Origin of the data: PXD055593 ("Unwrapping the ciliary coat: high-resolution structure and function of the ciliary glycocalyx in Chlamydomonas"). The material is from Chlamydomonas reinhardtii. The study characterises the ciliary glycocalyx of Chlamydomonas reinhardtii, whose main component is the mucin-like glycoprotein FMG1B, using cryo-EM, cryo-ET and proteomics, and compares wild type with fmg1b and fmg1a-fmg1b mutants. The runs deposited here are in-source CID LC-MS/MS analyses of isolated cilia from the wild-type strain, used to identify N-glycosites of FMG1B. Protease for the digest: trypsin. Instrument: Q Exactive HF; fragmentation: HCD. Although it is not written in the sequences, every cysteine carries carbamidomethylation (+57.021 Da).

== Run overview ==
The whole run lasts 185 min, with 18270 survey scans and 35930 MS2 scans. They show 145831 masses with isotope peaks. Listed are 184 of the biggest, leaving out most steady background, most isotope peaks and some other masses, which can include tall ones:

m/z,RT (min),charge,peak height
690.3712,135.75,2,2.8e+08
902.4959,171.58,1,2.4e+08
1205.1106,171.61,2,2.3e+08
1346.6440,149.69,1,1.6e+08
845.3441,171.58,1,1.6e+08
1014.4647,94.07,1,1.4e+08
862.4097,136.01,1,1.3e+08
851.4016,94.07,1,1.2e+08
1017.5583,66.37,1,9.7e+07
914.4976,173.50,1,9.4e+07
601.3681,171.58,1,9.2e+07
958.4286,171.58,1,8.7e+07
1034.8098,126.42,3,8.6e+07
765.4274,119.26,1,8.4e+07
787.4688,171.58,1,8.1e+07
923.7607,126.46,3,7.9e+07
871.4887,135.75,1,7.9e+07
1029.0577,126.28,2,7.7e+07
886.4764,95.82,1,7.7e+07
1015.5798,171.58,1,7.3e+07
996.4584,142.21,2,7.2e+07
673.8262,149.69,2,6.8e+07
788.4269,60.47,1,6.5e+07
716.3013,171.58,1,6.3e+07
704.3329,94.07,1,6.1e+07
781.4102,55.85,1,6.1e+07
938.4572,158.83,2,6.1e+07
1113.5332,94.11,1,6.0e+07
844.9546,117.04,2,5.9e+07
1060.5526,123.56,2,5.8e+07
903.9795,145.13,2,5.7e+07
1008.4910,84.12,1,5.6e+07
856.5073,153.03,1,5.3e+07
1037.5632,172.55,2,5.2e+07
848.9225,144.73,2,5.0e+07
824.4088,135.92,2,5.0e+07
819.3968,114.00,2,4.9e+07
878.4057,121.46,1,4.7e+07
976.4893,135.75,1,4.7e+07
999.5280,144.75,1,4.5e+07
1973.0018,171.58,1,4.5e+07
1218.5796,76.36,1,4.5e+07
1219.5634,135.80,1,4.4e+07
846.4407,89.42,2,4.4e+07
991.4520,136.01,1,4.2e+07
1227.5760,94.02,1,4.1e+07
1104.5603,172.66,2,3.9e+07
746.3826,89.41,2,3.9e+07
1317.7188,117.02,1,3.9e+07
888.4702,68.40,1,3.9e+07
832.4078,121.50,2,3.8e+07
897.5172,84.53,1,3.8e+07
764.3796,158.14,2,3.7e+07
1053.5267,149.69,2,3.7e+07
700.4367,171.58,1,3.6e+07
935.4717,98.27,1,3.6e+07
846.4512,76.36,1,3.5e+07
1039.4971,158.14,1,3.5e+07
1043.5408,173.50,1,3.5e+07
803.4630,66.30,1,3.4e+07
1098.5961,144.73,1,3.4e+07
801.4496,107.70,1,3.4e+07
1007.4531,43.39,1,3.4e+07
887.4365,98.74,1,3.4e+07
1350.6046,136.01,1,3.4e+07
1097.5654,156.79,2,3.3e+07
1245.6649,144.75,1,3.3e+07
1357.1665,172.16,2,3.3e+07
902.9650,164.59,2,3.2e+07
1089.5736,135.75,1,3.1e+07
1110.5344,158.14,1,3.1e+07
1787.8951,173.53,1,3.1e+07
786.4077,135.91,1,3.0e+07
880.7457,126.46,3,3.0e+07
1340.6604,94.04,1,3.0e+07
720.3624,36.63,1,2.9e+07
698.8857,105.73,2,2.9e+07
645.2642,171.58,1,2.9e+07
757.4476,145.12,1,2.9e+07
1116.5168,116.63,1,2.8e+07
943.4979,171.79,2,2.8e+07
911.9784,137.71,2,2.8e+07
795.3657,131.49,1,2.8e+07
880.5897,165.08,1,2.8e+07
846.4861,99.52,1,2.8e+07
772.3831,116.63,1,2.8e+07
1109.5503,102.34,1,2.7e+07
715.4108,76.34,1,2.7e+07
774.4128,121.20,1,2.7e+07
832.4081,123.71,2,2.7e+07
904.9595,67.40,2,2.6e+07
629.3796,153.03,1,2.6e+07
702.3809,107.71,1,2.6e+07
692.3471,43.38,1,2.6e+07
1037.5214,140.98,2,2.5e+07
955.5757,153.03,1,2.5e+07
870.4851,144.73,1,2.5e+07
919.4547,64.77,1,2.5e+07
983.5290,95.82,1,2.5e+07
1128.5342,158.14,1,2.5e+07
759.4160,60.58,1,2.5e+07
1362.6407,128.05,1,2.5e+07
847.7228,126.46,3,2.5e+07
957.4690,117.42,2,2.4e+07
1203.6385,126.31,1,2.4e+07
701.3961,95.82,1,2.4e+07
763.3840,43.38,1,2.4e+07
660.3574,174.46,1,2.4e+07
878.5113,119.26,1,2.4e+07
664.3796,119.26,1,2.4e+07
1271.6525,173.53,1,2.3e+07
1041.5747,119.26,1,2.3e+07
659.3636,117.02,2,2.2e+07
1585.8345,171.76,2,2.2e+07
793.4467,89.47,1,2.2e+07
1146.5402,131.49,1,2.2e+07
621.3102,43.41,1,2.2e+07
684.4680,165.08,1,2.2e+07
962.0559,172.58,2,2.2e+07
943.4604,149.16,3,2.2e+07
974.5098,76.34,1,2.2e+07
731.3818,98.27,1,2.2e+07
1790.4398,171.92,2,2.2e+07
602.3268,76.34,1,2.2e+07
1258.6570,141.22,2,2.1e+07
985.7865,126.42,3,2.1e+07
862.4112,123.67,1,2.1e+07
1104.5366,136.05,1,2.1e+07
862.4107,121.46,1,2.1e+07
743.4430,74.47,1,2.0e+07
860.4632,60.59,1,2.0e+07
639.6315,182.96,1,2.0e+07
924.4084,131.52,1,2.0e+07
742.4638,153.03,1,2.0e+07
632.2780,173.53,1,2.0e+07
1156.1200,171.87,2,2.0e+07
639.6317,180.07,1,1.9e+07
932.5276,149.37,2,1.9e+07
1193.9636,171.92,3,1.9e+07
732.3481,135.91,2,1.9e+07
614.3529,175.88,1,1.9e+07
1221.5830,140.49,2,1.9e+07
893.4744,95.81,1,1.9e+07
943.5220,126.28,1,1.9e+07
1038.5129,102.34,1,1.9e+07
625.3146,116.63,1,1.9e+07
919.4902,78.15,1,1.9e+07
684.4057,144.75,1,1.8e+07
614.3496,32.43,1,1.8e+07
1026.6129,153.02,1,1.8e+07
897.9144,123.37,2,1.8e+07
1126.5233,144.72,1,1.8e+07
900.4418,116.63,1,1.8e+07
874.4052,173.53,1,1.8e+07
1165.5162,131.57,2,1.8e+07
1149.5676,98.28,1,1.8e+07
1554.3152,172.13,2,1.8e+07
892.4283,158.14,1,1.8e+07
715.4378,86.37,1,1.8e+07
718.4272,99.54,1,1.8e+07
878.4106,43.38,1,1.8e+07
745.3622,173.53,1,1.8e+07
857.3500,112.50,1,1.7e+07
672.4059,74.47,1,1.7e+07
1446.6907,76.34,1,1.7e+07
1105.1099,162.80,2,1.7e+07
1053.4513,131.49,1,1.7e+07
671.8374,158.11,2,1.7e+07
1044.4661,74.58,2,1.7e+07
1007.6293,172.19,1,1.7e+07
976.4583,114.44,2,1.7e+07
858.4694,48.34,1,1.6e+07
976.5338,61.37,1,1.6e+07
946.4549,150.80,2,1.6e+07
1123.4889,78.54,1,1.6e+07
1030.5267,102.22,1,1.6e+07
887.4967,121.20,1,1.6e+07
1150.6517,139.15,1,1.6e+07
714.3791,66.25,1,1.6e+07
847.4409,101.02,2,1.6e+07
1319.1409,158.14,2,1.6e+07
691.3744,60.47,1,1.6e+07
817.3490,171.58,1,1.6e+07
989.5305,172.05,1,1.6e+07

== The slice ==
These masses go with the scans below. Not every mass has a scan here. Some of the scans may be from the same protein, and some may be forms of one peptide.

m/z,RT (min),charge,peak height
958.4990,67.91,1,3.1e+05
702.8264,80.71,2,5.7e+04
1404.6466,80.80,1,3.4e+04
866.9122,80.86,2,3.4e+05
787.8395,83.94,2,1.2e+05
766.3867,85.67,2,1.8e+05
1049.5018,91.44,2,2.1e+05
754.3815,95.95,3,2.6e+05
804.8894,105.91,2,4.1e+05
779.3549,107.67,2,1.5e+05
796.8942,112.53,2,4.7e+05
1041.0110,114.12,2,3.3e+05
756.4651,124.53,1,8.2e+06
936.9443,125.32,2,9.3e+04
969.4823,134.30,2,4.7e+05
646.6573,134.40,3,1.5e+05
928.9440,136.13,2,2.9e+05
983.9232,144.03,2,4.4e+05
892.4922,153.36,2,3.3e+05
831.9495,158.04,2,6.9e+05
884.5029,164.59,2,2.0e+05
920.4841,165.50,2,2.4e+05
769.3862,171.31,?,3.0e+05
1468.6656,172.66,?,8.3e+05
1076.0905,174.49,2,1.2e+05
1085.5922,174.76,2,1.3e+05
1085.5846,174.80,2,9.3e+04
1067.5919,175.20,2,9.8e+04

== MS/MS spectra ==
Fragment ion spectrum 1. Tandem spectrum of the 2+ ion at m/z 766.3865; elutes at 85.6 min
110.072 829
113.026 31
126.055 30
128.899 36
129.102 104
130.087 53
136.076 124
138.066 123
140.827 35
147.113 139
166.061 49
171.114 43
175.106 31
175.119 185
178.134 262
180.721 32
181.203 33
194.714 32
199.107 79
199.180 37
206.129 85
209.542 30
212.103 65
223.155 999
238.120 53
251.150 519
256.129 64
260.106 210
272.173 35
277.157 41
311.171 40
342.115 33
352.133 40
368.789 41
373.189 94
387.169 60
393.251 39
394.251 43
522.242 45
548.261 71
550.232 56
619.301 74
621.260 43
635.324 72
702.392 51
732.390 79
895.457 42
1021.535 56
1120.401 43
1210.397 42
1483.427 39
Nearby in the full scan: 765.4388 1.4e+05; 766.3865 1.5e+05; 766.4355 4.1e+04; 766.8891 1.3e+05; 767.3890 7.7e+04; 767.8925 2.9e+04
Sequence: HLPTGMYLAANSEK
Estimated confidence: strong
Source protein: MIR domain-containing protein (CHLRE_16g665450v5, A0A2K3CTW4)
Assigned peaks: a2 (223.155) | immonium H (110.072) | b2 (251.150) | y1 (147.113) | immonium Y (136.076) | y1-H2O (129.102) | y7 (732.390) | int PT (199.107) | y6 (619.301) | y5 (548.261) | int PTG (256.129) | int PTGM (387.169) | int PTGMY (550.232) | y1-NH3 (130.087) | int PTG-H2O (238.120) | int PT-CO (171.114) | y8 (895.457) | int YL (277.157) | int GMY (352.133)

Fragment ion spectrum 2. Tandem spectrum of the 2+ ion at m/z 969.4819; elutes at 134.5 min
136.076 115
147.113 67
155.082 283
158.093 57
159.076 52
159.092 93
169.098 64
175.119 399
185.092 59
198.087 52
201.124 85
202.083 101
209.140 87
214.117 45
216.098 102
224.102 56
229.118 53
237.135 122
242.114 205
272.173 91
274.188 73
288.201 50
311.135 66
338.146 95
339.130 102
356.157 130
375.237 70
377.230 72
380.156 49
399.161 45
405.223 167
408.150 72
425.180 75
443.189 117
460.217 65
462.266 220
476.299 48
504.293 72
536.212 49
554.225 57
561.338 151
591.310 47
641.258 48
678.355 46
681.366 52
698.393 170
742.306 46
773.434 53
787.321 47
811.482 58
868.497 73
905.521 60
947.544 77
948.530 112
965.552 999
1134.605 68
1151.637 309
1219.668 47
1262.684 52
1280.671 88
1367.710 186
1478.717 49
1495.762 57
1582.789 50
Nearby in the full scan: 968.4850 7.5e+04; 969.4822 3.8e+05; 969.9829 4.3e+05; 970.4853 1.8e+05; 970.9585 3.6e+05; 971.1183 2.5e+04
Sequence: PGSNSQSEWPGLHVSSIR
Estimated confidence: very strong
Source protein: MIR domain-containing protein (CHLRE_16g665450v5, A0A2K3CTW4)
Assigned peaks: y9 (965.552) | y1 (175.119) | y10 (1151.637) | b2 (155.082) | y4 (462.266) | b3 (242.114) | y12 (1367.710) | y6 (698.393) | int PGLH (405.223) | y5 (561.338) | b4 (356.157) | int HV (237.135) | b5 (443.189) | y9-NH3 (948.530) | int SQ (216.098) | b4-NH3 (339.130) | int SN (202.083) | b4-H2O (338.146) | immonium W (159.092) | y11 (1280.671) | int HV-CO (209.140) | int SI (201.124) | y9-H2O (947.544) | b5-H2O (425.180) | y8 (868.497) | int PGLHV (504.293) | y3 (375.237) | y10-NH3 (1134.605) | y7 (811.482) | y1-NH3 (158.093) | b6-NH3 (554.225) | y13 (1495.762) | b3-H2O (224.102) | y6-NH3 (681.366) | int SQ-H2O (198.087) | y2 (288.201) | y14 (1582.789) | b7-NH3 (641.258) | b8 (787.321) | a3 (214.117)

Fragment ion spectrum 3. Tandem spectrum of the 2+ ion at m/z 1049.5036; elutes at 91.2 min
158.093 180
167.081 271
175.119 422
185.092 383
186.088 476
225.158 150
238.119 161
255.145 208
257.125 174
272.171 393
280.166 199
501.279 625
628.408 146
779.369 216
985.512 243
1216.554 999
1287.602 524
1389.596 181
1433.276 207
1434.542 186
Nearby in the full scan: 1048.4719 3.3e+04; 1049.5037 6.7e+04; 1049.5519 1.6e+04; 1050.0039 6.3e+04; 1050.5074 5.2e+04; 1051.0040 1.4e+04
Sequence: NAAPSLAADAPGPGEYDTQPR
Estimated confidence: strong
Source protein: Uncharacterized protein (CHLRE_12g508100v5, A8IK96)
Assigned peaks: y11 (1216.554) | y4 (501.279) | y12 (1287.602) | b2 (186.088) | y1 (175.119) | y2 (272.171) | int PS (185.092) | int PS-H2O (167.081) | y6 (779.369) | y2-NH3 (255.145) | a2 (158.093) | b3 (257.125)

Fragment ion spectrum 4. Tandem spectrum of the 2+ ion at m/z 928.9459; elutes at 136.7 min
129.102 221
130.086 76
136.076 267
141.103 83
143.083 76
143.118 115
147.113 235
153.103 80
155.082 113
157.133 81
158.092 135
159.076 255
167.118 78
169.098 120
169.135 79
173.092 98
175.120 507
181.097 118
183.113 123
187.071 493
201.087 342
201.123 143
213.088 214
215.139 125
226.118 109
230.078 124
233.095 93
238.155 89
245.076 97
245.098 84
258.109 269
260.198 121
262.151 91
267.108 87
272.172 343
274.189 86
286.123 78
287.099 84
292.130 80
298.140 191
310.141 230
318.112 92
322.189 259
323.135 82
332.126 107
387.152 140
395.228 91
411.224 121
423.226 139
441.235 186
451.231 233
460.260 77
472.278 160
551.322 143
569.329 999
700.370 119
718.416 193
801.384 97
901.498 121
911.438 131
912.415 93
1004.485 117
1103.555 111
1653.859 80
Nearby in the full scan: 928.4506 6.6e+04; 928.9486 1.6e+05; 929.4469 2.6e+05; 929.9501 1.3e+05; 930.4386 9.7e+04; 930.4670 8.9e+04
Sequence: DAAEMATGPAELMPPDLK
Estimated confidence: strong
Source protein: MIR domain-containing protein (CHLRE_16g665450v5, A0A2K3CTW4)
Assigned peaks: y5 (569.329) | b2 (187.071) | b3 (258.109) | a2 (159.076) | y1 (147.113) | int PPD (310.141) | y1-H2O (129.102) | int PAE (298.140) | y4 (472.278) | y5-H2O (551.322) | b4 (387.152) | int PPDL (423.226) | y2 (260.198) | int PAEL (411.224) | y6 (700.370) | int GPA (226.118) | int AEM (332.126) | y1-NH3 (130.086)

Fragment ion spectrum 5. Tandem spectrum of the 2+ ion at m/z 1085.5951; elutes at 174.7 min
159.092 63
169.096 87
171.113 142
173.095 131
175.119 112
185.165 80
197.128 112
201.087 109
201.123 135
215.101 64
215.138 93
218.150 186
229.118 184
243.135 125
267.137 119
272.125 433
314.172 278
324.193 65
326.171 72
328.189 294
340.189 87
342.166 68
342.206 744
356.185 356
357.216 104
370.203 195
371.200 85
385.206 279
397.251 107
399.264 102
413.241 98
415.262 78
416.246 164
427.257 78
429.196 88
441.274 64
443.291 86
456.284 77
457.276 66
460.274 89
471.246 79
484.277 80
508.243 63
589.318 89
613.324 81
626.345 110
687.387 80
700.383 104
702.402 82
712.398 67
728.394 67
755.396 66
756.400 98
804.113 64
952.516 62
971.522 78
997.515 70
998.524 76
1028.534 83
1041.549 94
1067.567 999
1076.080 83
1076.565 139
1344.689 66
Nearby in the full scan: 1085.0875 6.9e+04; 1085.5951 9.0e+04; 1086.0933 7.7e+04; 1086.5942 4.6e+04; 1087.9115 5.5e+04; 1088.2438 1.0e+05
Sequence: AAELVEVLVDVVDDIELEAK as its M+1 isotope
Estimated confidence: very strong
Source protein: MIR domain-containing protein (CHLRE_16g665450v5, A0A2K3CTW4)
Assigned peaks: b3 (272.125) | int VEV (328.189) | b4 (385.206) | int AEL (314.172) | y2 (218.150) | parent-NH3²⁺ (1076.565) | y2-NH3 (201.123) | a4 (357.216) | int AELV (413.241) | y5 (589.318) | y4 (460.274) | int DVVD (429.196) | parent-H2O²⁺ (1076.080) | y6 (702.402) | b6 (613.324) | b5 (484.277) | int ELVE (471.246) | int VLVD (427.257) | a5 (456.284) | y12 (1344.689) | int LVEV (441.274)

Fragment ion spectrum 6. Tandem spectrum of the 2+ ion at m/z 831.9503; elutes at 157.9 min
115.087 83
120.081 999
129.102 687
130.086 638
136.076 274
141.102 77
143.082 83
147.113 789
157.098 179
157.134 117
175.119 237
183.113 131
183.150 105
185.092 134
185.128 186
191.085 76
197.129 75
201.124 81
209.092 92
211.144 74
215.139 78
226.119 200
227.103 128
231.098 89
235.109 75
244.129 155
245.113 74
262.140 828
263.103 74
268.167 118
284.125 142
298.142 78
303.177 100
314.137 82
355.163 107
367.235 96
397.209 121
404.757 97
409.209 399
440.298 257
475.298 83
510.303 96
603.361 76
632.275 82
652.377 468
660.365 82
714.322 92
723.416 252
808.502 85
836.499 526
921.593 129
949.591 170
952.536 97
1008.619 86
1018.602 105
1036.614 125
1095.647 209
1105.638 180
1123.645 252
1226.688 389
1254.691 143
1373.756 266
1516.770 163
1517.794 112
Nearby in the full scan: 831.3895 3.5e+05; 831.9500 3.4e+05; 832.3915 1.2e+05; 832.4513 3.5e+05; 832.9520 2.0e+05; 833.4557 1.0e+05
Sequence: LAVRPDALLSSMFDK
Estimated confidence: very strong
Source protein: MIR domain-containing protein (CHLRE_16g665450v5, A0A2K3CTW4)
Assigned peaks: immonium F (120.081) | y2 (262.140) | y1 (147.113) | y1-H2O (129.102) | y1-NH3 (130.086) | b8 (836.499) | b6 (652.377) | y3 (409.209) | a12 (1226.688) | b4 (440.298) | b11 (1123.645) | b7 (723.416) | a11 (1095.647) | b2 (185.128) | b11-H2O (1105.638) | b9 (949.591) | b14 (1516.770) | y2-H2O (244.129) | b12 (1254.691) | int PDA (284.125) | int LS-H2O (183.113) | a9 (921.593) | b10 (1036.614) | int PDAL (397.209) | a2 (157.134) | b10-H2O (1018.602) | b10-NH3²⁺ (510.303) | a10 (1008.619) | a8 (808.502) | b9²⁺ (475.298) | int LS (201.124) | int FD-CO (235.109) | y2-NH3 (245.113) | int FD (263.103)

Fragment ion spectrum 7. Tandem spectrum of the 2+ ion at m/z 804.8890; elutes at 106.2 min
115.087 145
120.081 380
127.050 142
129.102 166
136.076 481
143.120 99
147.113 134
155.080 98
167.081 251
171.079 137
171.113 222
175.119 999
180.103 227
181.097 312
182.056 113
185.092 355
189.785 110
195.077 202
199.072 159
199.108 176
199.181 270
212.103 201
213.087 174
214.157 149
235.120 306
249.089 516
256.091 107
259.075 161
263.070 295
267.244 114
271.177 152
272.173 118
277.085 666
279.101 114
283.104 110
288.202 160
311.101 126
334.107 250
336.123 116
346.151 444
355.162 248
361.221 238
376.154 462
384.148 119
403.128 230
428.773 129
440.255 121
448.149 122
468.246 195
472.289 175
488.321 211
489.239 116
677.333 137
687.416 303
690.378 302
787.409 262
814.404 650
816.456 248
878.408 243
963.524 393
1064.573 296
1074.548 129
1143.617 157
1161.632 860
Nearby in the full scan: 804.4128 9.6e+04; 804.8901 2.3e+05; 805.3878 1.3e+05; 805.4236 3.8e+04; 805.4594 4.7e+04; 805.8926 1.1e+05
Sequence: M(+15.99)EGNPTFEQASLLR
Estimated confidence: very strong
Source protein: MIR domain-containing protein (CHLRE_16g665450v5, A0A2K3CTW4)
Assigned peaks: y1 (175.119) | y10 (1161.632) | b2 (277.085) | a2 (249.089) | y8 (963.524) | immonium F (120.081) | y6 (687.416) | y9 (1064.573) | b3 (334.107) | y7 (816.456) | y4 (488.321) | b2-CH4SO (213.087) | b2-H2O (259.075) | y2 (288.202) | y10-H2O (1143.617) | y2-NH3 (271.177) | b4 (448.149) | b4-CH4SO (384.148)

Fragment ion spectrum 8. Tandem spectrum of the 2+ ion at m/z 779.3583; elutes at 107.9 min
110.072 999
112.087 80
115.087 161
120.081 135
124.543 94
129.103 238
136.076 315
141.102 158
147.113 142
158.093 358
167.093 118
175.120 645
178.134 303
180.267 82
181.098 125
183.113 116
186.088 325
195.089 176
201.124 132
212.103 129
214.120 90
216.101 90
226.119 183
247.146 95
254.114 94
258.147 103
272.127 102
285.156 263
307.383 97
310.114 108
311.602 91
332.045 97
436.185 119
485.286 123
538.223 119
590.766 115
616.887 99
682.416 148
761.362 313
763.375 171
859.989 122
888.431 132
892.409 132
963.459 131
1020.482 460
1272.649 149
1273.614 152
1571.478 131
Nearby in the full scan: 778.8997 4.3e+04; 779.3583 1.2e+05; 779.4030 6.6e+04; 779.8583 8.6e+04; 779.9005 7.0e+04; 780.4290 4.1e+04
Sequence: LDDGHGAEELSQMR
Estimated confidence: strong
Source protein: MIR domain-containing protein (CHLRE_16g665450v5, A0A2K3CTW4)
Assigned peaks: immonium H (110.072) | y1 (175.120) | y9 (1020.482) | y1-NH3 (158.093) | y6 (763.375) | y7 (892.409) | a2 (201.124) | y8 (963.459) | b5 (538.223) | int DGH (310.114) | immonium R-NH3 (112.087)

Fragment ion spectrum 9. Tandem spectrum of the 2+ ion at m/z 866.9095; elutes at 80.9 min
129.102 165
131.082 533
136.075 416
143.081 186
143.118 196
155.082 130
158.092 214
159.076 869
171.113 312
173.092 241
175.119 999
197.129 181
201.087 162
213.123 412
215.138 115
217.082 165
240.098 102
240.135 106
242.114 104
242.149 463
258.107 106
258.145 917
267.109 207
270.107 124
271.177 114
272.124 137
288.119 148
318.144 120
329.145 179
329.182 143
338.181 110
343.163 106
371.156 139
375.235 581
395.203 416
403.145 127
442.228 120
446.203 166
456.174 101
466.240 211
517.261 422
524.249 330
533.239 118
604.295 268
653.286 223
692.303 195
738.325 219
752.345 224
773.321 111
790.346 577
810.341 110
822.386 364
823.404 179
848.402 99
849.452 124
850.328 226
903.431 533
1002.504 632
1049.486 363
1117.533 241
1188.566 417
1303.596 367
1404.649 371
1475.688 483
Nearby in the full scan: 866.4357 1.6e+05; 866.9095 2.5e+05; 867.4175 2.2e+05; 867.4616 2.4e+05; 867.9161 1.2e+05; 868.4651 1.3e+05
Sequence: SAVATDADVLHEEGYR
Estimated confidence: very strong
Source protein: MIR domain-containing protein (CHLRE_16g665450v5, A0A2K3CTW4)
Assigned peaks: y1 (175.119) | b3 (258.145) | b2 (159.076) | y8 (1002.504) | y6 (790.346) | a2 (131.082) | y7 (903.431) | y13 (1475.688) | int AVA (242.149) | y10 (1188.566) | immonium Y (136.075) | y3 (395.203) | y12 (1404.649) | y11 (1303.596) | y4 (524.249) | int AV (171.113) | y9 (1117.533) | int AT (173.092) | y5 (653.286) | y1-NH3 (158.092) | int HE (267.109) | int AV-CO (143.118) | y15²⁺ (823.404) | int TD (217.082) | int ATD (288.119) | b4 (329.182) | int AT-H2O (155.082) | int TDAD (403.145) | int ATD-H2O (270.107) | y6-NH3 (773.321) | y2 (338.181) | b3-H2O (240.135)

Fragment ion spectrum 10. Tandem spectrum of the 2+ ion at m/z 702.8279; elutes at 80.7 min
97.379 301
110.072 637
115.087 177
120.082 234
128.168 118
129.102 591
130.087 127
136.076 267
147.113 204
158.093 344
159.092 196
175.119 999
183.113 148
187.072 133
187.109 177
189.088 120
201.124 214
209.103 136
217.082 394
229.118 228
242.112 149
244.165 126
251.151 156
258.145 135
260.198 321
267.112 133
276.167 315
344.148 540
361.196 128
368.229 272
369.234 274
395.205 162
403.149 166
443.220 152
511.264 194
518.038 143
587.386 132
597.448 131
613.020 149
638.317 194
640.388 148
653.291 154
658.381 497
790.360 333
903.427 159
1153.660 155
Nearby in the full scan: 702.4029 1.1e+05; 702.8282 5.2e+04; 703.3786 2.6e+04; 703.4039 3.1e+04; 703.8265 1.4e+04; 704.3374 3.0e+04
Relative to scan 9, the neutral mass is about 328.16 Da lighter. The peaks in common include that scan's y1, y3, y5, y6 and y7.
Sequence: TDADVLHEEGYR
Estimated confidence: very strong
Source protein: MIR domain-containing protein (CHLRE_16g665450v5, A0A2K3CTW4)
Assigned peaks: y1 (175.119) | immonium H (110.072) | b2 (217.082) | y1-NH3 (158.093) | y6 (790.360) | immonium Y (136.076) | b4 (403.149) | y3 (395.205) | y7 (903.427) | y5 (653.291) | y7-H2O²⁺ (443.220) | a2 (189.088)

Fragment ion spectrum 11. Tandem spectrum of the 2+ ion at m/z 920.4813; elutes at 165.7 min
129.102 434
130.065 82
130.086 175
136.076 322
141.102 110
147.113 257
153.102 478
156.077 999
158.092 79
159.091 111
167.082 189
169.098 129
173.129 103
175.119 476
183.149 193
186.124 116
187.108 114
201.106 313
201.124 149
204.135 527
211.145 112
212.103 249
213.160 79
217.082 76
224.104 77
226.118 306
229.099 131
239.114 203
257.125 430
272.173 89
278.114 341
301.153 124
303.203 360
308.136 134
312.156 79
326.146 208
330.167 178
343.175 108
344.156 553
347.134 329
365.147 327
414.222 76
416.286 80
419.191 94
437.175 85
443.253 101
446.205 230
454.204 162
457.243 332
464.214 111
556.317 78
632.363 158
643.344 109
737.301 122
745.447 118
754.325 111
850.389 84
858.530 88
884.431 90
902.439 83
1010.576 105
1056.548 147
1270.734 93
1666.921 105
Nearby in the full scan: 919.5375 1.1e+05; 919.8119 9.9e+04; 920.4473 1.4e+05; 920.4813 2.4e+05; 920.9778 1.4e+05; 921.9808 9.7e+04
Sequence: PMPNNQNWIISEIVGK
Estimated confidence: very strong
Source protein: MIR domain-containing protein (CHLRE_16g665450v5, A0A2K3CTW4)
Assigned peaks: y2 (204.135) | y1-H2O (129.102) | y3 (303.203) | a2 (201.106) | y1 (147.113) | y1-NH3 (130.086) | y6 (632.363) | b2 (229.099) | y7 (745.447) | y2-H2O (186.124) | y2-NH3 (187.108) | immonium W (159.091) | y8 (858.530) | y4 (416.286)

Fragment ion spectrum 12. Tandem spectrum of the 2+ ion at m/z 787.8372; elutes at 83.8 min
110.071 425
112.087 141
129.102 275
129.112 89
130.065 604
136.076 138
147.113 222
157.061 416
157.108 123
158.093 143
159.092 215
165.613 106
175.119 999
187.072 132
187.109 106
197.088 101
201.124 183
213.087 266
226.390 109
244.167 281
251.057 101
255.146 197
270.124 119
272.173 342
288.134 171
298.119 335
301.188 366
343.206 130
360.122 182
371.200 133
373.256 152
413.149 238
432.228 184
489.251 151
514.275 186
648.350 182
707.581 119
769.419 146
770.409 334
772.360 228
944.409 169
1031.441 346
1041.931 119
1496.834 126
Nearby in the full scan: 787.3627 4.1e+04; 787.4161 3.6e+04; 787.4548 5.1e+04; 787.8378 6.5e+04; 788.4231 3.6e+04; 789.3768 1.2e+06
Sequence: EWDLSGDEEGNAPR
Estimated confidence: very strong
Source protein: MIR domain-containing protein (CHLRE_16g665450v5, A0A2K3CTW4)
Assigned peaks: y1 (175.119) | y10 (1031.441) | y2 (272.173) | b2-H2O (298.119) | b3-H2O (413.149) | y7 (772.360) | immonium W (159.092) | y2-NH3 (255.146) | y5 (514.275) | a2 (288.134) | y9 (944.409) | y1-NH3 (158.093) | immonium R-NH3 (112.087) | y3 (343.206) | y1-H2O (157.108) | immonium R (129.112)

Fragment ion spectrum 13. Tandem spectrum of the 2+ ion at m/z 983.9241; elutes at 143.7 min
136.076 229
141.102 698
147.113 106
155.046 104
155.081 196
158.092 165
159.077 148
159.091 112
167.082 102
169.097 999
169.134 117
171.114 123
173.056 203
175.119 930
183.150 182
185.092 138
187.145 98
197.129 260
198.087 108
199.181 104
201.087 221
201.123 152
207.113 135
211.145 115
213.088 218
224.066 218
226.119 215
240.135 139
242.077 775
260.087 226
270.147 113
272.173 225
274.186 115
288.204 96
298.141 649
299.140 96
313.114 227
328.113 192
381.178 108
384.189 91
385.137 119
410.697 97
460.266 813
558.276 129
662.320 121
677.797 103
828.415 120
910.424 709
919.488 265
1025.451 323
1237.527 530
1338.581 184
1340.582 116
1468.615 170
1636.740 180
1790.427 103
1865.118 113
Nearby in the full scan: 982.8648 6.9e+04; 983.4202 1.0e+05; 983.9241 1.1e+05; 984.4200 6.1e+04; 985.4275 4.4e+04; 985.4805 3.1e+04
Sequence: DGSAPAETPDDGMFDWVR as its M+1 isotope
Estimated confidence: very strong
Source protein: MIR domain-containing protein (CHLRE_16g665450v5, A0A2K3CTW4)
Assigned peaks: int AP (169.097) | y1 (175.119) | y3 (460.266) | b3-H2O (242.077) | y7 (910.424) | int AP-CO (141.102) | int PAE (298.141) | y10 (1237.527) | y8 (1025.451) | b4-H2O (313.114) | b3 (260.087) | int AE (201.087) | int PD (213.088) | b2 (173.056) | int PDD (328.113) | y11 (1338.581) | y1-NH3 (158.092) | int SA (159.077) | int APA (240.135) | int PD-CO (185.092) | int PDDG (385.137) | y2 (274.186) | immonium W (159.091) | b2-H2O (155.046)

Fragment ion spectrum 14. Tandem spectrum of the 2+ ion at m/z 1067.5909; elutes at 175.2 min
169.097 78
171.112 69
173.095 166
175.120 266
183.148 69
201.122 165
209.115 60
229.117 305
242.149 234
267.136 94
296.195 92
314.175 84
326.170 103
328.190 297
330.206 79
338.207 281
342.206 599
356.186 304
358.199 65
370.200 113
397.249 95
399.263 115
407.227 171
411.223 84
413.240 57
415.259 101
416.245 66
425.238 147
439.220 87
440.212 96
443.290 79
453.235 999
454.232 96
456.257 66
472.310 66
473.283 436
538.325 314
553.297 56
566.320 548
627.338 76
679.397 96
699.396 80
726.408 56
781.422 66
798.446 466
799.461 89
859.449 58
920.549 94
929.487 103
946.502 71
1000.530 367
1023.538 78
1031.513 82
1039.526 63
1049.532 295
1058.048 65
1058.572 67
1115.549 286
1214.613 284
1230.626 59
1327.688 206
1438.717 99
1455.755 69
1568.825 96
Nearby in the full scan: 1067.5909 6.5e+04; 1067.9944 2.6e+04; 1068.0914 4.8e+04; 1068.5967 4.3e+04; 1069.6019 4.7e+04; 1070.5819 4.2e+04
Sequence: (-17.03)-QLLDIIQLVDAMPLDNLAR
Estimated confidence: very strong
Source protein: MIR domain-containing protein (CHLRE_16g665450v5, A0A2K3CTW4)
Assigned peaks: b4 (453.235) | b5 (566.320) | y7 (798.446) | y4 (473.283) | y9 (1000.530) | a5 (538.325) | int LD (229.117) | y10 (1115.549) | y11 (1214.613) | b3 (338.207) | y1 (175.120) | int IQ (242.149) | y12 (1327.688) | int LD-CO (201.122) | a4 (425.238) | int PLD (326.170) | y8 (929.487) | y13-NH3 (1438.717) | y14 (1568.825) | int PLDN (440.212) | b6 (679.397) | b8 (920.549) | y17-H2O²⁺ (946.502) | y13 (1455.755) | parent-H2O²⁺ (1058.572) | y4-NH3 (456.257) | y7-NH3 (781.422) | int PLDNL (553.297)

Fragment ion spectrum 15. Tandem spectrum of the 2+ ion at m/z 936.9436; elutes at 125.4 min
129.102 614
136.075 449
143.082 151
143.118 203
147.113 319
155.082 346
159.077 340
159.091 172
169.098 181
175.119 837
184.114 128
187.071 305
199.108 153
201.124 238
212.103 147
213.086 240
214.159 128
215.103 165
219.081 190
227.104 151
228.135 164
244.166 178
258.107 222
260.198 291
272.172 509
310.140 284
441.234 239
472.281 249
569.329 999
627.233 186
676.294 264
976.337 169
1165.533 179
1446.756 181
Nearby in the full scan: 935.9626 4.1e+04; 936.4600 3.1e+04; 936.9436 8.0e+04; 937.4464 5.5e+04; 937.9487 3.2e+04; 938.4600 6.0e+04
Against scan 4, this peptide measures about 16.00 Da heavier. Recurring here: scan 4's b2, b3, y1, y2, y4 and y5.
Sequence: DAAEM(+15.99)ATGPAELMPPDLK
Estimated confidence: moderate
Alternatives: DAAEMATGPAELM(+15.99)PPDLK [very weak]
Localization is not certain.
Source protein: MIR domain-containing protein (CHLRE_16g665450v5, A0A2K3CTW4)
Assigned peaks for the leading candidate: y5 (569.329) | y1-H2O (129.102) | a2 (159.077) | y1 (147.113) | b2 (187.071) | y2 (260.198) | int PPD (310.140) | y4 (472.281) | b3 (258.107)

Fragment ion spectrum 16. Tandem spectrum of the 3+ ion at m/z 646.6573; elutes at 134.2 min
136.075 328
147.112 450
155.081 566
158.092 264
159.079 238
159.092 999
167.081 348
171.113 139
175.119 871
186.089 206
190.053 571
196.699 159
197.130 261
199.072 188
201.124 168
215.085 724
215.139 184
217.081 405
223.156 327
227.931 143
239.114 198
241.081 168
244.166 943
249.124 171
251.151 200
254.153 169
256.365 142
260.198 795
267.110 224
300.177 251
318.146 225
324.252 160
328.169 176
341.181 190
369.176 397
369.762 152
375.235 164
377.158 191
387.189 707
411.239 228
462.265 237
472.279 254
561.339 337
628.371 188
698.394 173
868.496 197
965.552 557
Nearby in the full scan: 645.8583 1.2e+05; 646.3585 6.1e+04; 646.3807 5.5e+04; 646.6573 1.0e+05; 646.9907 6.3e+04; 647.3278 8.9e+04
Same neutral mass as scan 2, at another charge and at about the same time. The peaks in common include that scan's b2, y1, y3, y4, y5, y6, y8 and y9.
Sequence: PGSNSQSEWPGLHVSSIR
Estimated confidence: strong
Source protein: MIR domain-containing protein (CHLRE_16g665450v5, A0A2K3CTW4)
Assigned peaks: immonium W (159.092) | y1 (175.119) | b2 (155.081) | y9 (965.552) | y5 (561.339) | y1-NH3 (158.092) | y4 (462.265) | y8 (868.496) | y6 (698.394) | y3 (375.235)

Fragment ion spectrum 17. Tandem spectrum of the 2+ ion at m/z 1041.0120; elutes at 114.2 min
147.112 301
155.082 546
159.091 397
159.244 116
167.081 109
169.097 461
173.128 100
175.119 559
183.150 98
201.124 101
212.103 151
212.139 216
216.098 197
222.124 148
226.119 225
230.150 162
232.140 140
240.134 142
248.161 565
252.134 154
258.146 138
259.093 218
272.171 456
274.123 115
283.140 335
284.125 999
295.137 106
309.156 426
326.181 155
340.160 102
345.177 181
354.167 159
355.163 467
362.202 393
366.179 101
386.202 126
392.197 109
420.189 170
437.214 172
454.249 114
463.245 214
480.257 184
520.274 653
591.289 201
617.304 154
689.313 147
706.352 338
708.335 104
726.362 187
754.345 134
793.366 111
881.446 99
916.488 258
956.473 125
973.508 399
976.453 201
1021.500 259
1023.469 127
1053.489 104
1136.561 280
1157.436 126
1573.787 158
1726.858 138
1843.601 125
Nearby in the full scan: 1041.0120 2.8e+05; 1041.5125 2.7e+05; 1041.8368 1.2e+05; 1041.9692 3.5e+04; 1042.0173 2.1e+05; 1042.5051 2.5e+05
Sequence: APADPGPGPGQYGPLWGTNTK
Estimated confidence: very strong
Source protein: Uncharacterized protein (CHLRE_12g508100v5, A8IK96)
Assigned peaks: int PAD (284.125) | y5 (520.274) | y2 (248.161) | int PG (155.082) | b4 (355.163) | b2 (169.097) | int PGPG (309.156) | y9 (973.508) | immonium W (159.091) | y3 (362.202) | y6 (706.352) | int PGQ (283.140) | y1 (147.112) | y10 (1136.561) | y8 (916.488) | a3 (212.139) | y4 (463.245) | int TN (216.098) | y3-NH3 (345.177) | int PGPGQ (437.214) | y2-H2O (230.150) | int PGP (252.134) | int GPG (212.103) | b3-H2O (222.124) | b3 (240.134) | y17 (1726.858) | y9-NH3 (956.473) | int GPGQ (340.160)

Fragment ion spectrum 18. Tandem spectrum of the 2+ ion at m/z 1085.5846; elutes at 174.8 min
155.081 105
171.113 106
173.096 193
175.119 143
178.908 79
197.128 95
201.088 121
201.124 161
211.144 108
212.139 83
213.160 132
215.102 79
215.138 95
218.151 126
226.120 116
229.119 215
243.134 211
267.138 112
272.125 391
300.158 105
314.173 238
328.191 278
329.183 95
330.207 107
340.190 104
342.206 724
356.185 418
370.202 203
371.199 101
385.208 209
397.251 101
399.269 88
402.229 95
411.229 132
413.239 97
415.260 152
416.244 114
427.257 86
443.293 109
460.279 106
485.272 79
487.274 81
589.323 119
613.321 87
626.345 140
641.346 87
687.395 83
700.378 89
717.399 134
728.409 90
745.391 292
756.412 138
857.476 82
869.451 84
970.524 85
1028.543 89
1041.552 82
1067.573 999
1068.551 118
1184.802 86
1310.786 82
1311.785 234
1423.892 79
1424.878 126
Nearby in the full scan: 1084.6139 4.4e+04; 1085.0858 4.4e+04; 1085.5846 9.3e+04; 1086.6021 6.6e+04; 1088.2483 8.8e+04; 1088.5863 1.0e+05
Sequence: AAELVEVLVDVVDDIELEAK as its M+1 isotope
Estimated confidence: moderate
Source protein: MIR domain-containing protein (CHLRE_16g665450v5, A0A2K3CTW4), if the peptide is right
Assigned peaks: b3 (272.125) | b4 (385.208) | y2-NH3 (201.124) | y2 (218.151) | y5 (589.323) | y4 (460.279) | y3-H2O (329.183) | b6 (613.321)

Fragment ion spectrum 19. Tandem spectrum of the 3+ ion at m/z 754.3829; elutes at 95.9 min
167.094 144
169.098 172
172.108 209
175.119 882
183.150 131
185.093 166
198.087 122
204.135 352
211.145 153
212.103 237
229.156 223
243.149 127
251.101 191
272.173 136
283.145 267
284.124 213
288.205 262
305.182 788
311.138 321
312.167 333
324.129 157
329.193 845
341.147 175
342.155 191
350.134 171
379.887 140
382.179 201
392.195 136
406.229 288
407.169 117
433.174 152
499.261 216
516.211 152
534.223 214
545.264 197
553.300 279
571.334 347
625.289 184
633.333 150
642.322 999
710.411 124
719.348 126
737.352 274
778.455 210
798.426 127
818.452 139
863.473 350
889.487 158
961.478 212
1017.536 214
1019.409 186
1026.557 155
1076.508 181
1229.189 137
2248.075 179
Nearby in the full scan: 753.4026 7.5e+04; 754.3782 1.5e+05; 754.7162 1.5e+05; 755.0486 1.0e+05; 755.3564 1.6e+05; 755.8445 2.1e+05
Sequence: PGSTRPPLGPGPADYGVPSEPGR
Estimated confidence: strong
Source protein: Uncharacterized protein (CHLRE_12g508100v5, A8IK96)
Assigned peaks: y6 (642.322) | y1 (175.119) | y3 (329.193) | b9 (863.473) | y3-NH3 (312.167) | int GPG (212.103) | b5 (499.261) | b11 (1017.536) | int PAD (284.124) | y9 (961.478) | y5 (545.264) | y6-NH3 (625.289) | y10 (1076.508) | int GPAD (341.147) | int ADY (350.134) | y8 (798.426) | y15-H2O²⁺ (719.348)

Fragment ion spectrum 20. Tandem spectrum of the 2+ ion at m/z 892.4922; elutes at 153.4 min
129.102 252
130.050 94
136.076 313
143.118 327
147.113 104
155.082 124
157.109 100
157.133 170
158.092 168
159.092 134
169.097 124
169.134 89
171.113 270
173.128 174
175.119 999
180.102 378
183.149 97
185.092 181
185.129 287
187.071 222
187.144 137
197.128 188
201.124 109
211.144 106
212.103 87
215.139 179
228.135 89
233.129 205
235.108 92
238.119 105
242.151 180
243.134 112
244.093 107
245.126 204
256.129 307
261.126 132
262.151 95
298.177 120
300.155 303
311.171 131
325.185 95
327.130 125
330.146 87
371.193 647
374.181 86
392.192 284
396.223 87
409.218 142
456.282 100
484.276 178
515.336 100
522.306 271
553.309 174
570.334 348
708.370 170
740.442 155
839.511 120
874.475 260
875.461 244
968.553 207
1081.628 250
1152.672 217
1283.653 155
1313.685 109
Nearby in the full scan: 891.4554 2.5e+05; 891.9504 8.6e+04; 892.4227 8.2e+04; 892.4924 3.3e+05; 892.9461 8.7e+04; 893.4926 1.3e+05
Sequence: LM(+15.99)EGALALEVAVPGLQR as its M+1 isotope
Estimated confidence: very strong
Source protein: MIR domain-containing protein (CHLRE_16g665450v5, A0A2K3CTW4)
Assigned peaks: y1 (175.119) | int EGAL (371.193) | y5 (570.334) | int EVA (300.155) | y10 (1081.628) | y11 (1152.672) | y9 (968.553) | a2 (233.129) | b2-CH4SO (197.128) | int GAL (242.151) | y5-NH3 (553.309) | y1-NH3 (158.092) | y7 (740.442) | b2 (261.126) | y8 (839.511) | y1-H2O (157.109) | int AVPG (325.185) | int PGLQ (396.223)

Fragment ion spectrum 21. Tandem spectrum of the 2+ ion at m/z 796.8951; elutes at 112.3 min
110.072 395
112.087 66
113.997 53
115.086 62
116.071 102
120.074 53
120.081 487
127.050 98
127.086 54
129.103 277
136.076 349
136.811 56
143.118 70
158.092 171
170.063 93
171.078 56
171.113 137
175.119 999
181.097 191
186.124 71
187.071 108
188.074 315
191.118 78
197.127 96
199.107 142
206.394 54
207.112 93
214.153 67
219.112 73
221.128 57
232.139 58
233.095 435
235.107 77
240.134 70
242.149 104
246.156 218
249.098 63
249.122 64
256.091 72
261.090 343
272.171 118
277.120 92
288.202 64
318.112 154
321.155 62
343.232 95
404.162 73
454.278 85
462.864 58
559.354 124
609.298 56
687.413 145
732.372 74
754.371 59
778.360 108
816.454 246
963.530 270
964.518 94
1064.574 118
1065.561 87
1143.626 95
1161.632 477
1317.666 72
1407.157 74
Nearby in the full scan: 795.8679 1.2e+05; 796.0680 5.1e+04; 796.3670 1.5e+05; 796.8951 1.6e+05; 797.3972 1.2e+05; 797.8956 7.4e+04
Against scan 7, this peptide measures about 15.99 Da lighter. The peaks in common include that scan's y1, y2, y6, y7, y8, y9 and y10. Moved by the same mass: scan 7's b2 to 261.090, b3 to 318.112.
Sequence: MEGNPTFEQASLLR
Estimated confidence: very strong
Source protein: MIR domain-containing protein (CHLRE_16g665450v5, A0A2K3CTW4)
Assigned peaks: y1 (175.119) | immonium F (120.081) | y10 (1161.632) | a2 (233.095) | b2 (261.090) | y8 (963.530) | y7 (816.454) | int PT-H2O (181.097) | y1-NH3 (158.092) | b3 (318.112) | y6 (687.413) | int PT (199.107) | int PT-CO (171.113) | y5 (559.354) | y9 (1064.574) | int EG (187.071) | y10-H2O (1143.626) | int FE (277.120) | immonium R-NH3 (112.087) | y2 (288.202) | int TF (249.122) | int TF-CO (221.128)

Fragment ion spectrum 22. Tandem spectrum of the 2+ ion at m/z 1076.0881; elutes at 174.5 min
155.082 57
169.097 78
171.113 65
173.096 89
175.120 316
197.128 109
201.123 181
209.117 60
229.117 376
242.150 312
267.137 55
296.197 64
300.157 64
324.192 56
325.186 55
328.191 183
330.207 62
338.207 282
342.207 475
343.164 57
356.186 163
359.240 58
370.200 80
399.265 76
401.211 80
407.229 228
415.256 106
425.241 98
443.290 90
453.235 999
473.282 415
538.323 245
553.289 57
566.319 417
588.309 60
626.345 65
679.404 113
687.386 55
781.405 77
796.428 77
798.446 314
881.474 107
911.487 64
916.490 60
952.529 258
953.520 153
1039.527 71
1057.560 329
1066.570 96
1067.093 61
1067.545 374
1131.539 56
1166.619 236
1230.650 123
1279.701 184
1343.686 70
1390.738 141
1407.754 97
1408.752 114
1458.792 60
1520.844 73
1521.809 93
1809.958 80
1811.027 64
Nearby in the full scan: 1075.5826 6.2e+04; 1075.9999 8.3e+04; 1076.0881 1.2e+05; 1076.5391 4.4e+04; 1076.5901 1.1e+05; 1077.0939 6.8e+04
Compared with scan 14, the neutral mass is about 16.99 Da heavier. The peaks in common include scan 14's y1, y4 and y7.
Sequence: QLLDIIQLVDAMPLDNLAR
Estimated confidence: strong
Source protein: MIR domain-containing protein (CHLRE_16g665450v5, A0A2K3CTW4)
Assigned peaks: b4-NH3 (453.235) | b5-NH3 (566.319) | y4 (473.282) | y1 (175.120) | y7 (798.446) | b2 (242.150) | b3-NH3 (338.207) | b6-NH3 (679.404) | parent-H2O²⁺ (1067.093) | y5 (588.309) | y3 (359.240)

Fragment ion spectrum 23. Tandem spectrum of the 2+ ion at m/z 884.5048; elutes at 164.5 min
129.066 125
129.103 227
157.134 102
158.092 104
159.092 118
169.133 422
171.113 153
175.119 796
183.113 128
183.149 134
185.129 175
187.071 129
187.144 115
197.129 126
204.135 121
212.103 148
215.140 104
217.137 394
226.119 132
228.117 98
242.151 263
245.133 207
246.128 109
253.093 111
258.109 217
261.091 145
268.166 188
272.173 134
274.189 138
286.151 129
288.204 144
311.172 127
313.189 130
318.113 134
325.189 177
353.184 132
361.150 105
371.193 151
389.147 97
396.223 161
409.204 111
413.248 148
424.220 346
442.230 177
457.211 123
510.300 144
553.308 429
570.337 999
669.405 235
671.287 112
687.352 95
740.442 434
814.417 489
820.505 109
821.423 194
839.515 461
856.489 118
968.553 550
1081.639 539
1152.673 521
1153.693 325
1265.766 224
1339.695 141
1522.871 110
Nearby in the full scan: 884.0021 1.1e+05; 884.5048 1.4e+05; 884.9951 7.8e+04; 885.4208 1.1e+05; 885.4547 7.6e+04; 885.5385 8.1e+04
Sequence: LMEGALALEVAVPGLQR as its M+1 isotope
Estimated confidence: very strong
Source protein: MIR domain-containing protein (CHLRE_16g665450v5, A0A2K3CTW4)
Assigned peaks: y5 (570.337) | y1 (175.119) | y9 (968.553) | y10 (1081.639) | y11 (1152.673) | y8 (839.515) | y7 (740.442) | y5-NH3 (553.308) | int VP-CO (169.133) | a2 (217.137) | int LQ (242.151) | y6 (669.405) | y12 (1265.766) | int EGA (258.109) | b2 (245.133) | int AVP (268.166) | int AVPG (325.189) | int AL (185.129) | int PGLQ (396.223) | int VA (171.113) | int EGAL (371.193) | int ME (261.091) | int MEG (318.113) | int GALA (313.189) | y2-NH3 (286.151) | int EG (187.071) | int VP (197.129) | int GA (129.066) | y15 (1522.871) | y1-NH3 (158.092) | int AL-CO (157.134) | int MEGA (389.147)

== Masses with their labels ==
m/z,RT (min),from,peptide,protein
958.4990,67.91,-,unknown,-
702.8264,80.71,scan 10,TDADVLHEEGYR,MIR domain-containing protein (A0A2K3CTW4)
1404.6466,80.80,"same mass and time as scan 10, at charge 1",TDADVLHEEGYR,MIR domain-containing protein (A0A2K3CTW4)
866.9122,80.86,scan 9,SAVATDADVLHEEGYR,MIR domain-containing protein (A0A2K3CTW4)
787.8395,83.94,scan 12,EWDLSGDEEGNAPR,MIR domain-containing protein (A0A2K3CTW4)
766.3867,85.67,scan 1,HLPTGMYLAANSEK,MIR domain-containing protein (A0A2K3CTW4)
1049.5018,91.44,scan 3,NAAPSLAADAPGPGEYDTQPR,Uncharacterized protein (A8IK96)
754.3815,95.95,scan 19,PGSTRPPLGPGPADYGVPSEPGR,Uncharacterized protein (A8IK96)
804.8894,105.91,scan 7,M(+15.99)EGNPTFEQASLLR,MIR domain-containing protein (A0A2K3CTW4)
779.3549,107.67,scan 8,LDDGHGAEELSQMR,MIR domain-containing protein (A0A2K3CTW4)
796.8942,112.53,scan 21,MEGNPTFEQASLLR,MIR domain-containing protein (A0A2K3CTW4)
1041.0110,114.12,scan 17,APADPGPGPGQYGPLWGTNTK,Uncharacterized protein (A8IK96)
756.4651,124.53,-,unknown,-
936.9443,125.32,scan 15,DAAEM(+15.99)ATGPAELMPPDLK (site uncertain),MIR domain-containing protein (A0A2K3CTW4)
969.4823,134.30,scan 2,PGSNSQSEWPGLHVSSIR,MIR domain-containing protein (A0A2K3CTW4)
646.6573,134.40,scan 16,PGSNSQSEWPGLHVSSIR,MIR domain-containing protein (A0A2K3CTW4)
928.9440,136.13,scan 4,DAAEMATGPAELMPPDLK,MIR domain-containing protein (A0A2K3CTW4)
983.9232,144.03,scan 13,DGSAPAETPDDGMFDWVR as its M+1 isotope,MIR domain-containing protein (A0A2K3CTW4)
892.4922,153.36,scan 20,LM(+15.99)EGALALEVAVPGLQR as its M+1 isotope,MIR domain-containing protein (A0A2K3CTW4)
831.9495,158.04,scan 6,LAVRPDALLSSMFDK,MIR domain-containing protein (A0A2K3CTW4)
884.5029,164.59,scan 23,LMEGALALEVAVPGLQR as its M+1 isotope,MIR domain-containing protein (A0A2K3CTW4)
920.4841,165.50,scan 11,PMPNNQNWIISEIVGK,MIR domain-containing protein (A0A2K3CTW4)
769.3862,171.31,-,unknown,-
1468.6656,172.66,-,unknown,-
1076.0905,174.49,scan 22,QLLDIIQLVDAMPLDNLAR,MIR domain-containing protein (A0A2K3CTW4)
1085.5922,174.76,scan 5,AAELVEVLVDVVDDIELEAK as its M+1 isotope,MIR domain-containing protein (A0A2K3CTW4)
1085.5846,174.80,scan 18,AAELVEVLVDVVDDIELEAK as its M+1 isotope (uncertain),"MIR domain-containing protein (A0A2K3CTW4), if the peptide is right"
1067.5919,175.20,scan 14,(-17.03)-QLLDIIQLVDAMPLDNLAR,MIR domain-containing protein (A0A2K3CTW4)

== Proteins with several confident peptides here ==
- Scans 1, 2, 4, 5, 6, 7, 8, 9, 10, 11, 12, 13, 14, 15, 16, 20, 21, 22 and 23: 14 peptides of MIR domain-containing protein (CHLRE_16g665450v5, A0A2K3CTW4). These scans cover residues 50-67, 233-250, 387-400, 462-477, 798-813, 875-888, 1107-1125, 1242-1259, 1802-1816, 1944-1957, 2023-2036, 2188-2204 and 2728-2747 of its 3210 residues. Scan 18 may belong here too.
- Scans 3, 17 and 19: 3 peptides of Uncharacterized protein (CHLRE_12g508100v5, A8IK96). These scans cover residues 32-52, 165-185 and 280-302 of its 463 residues.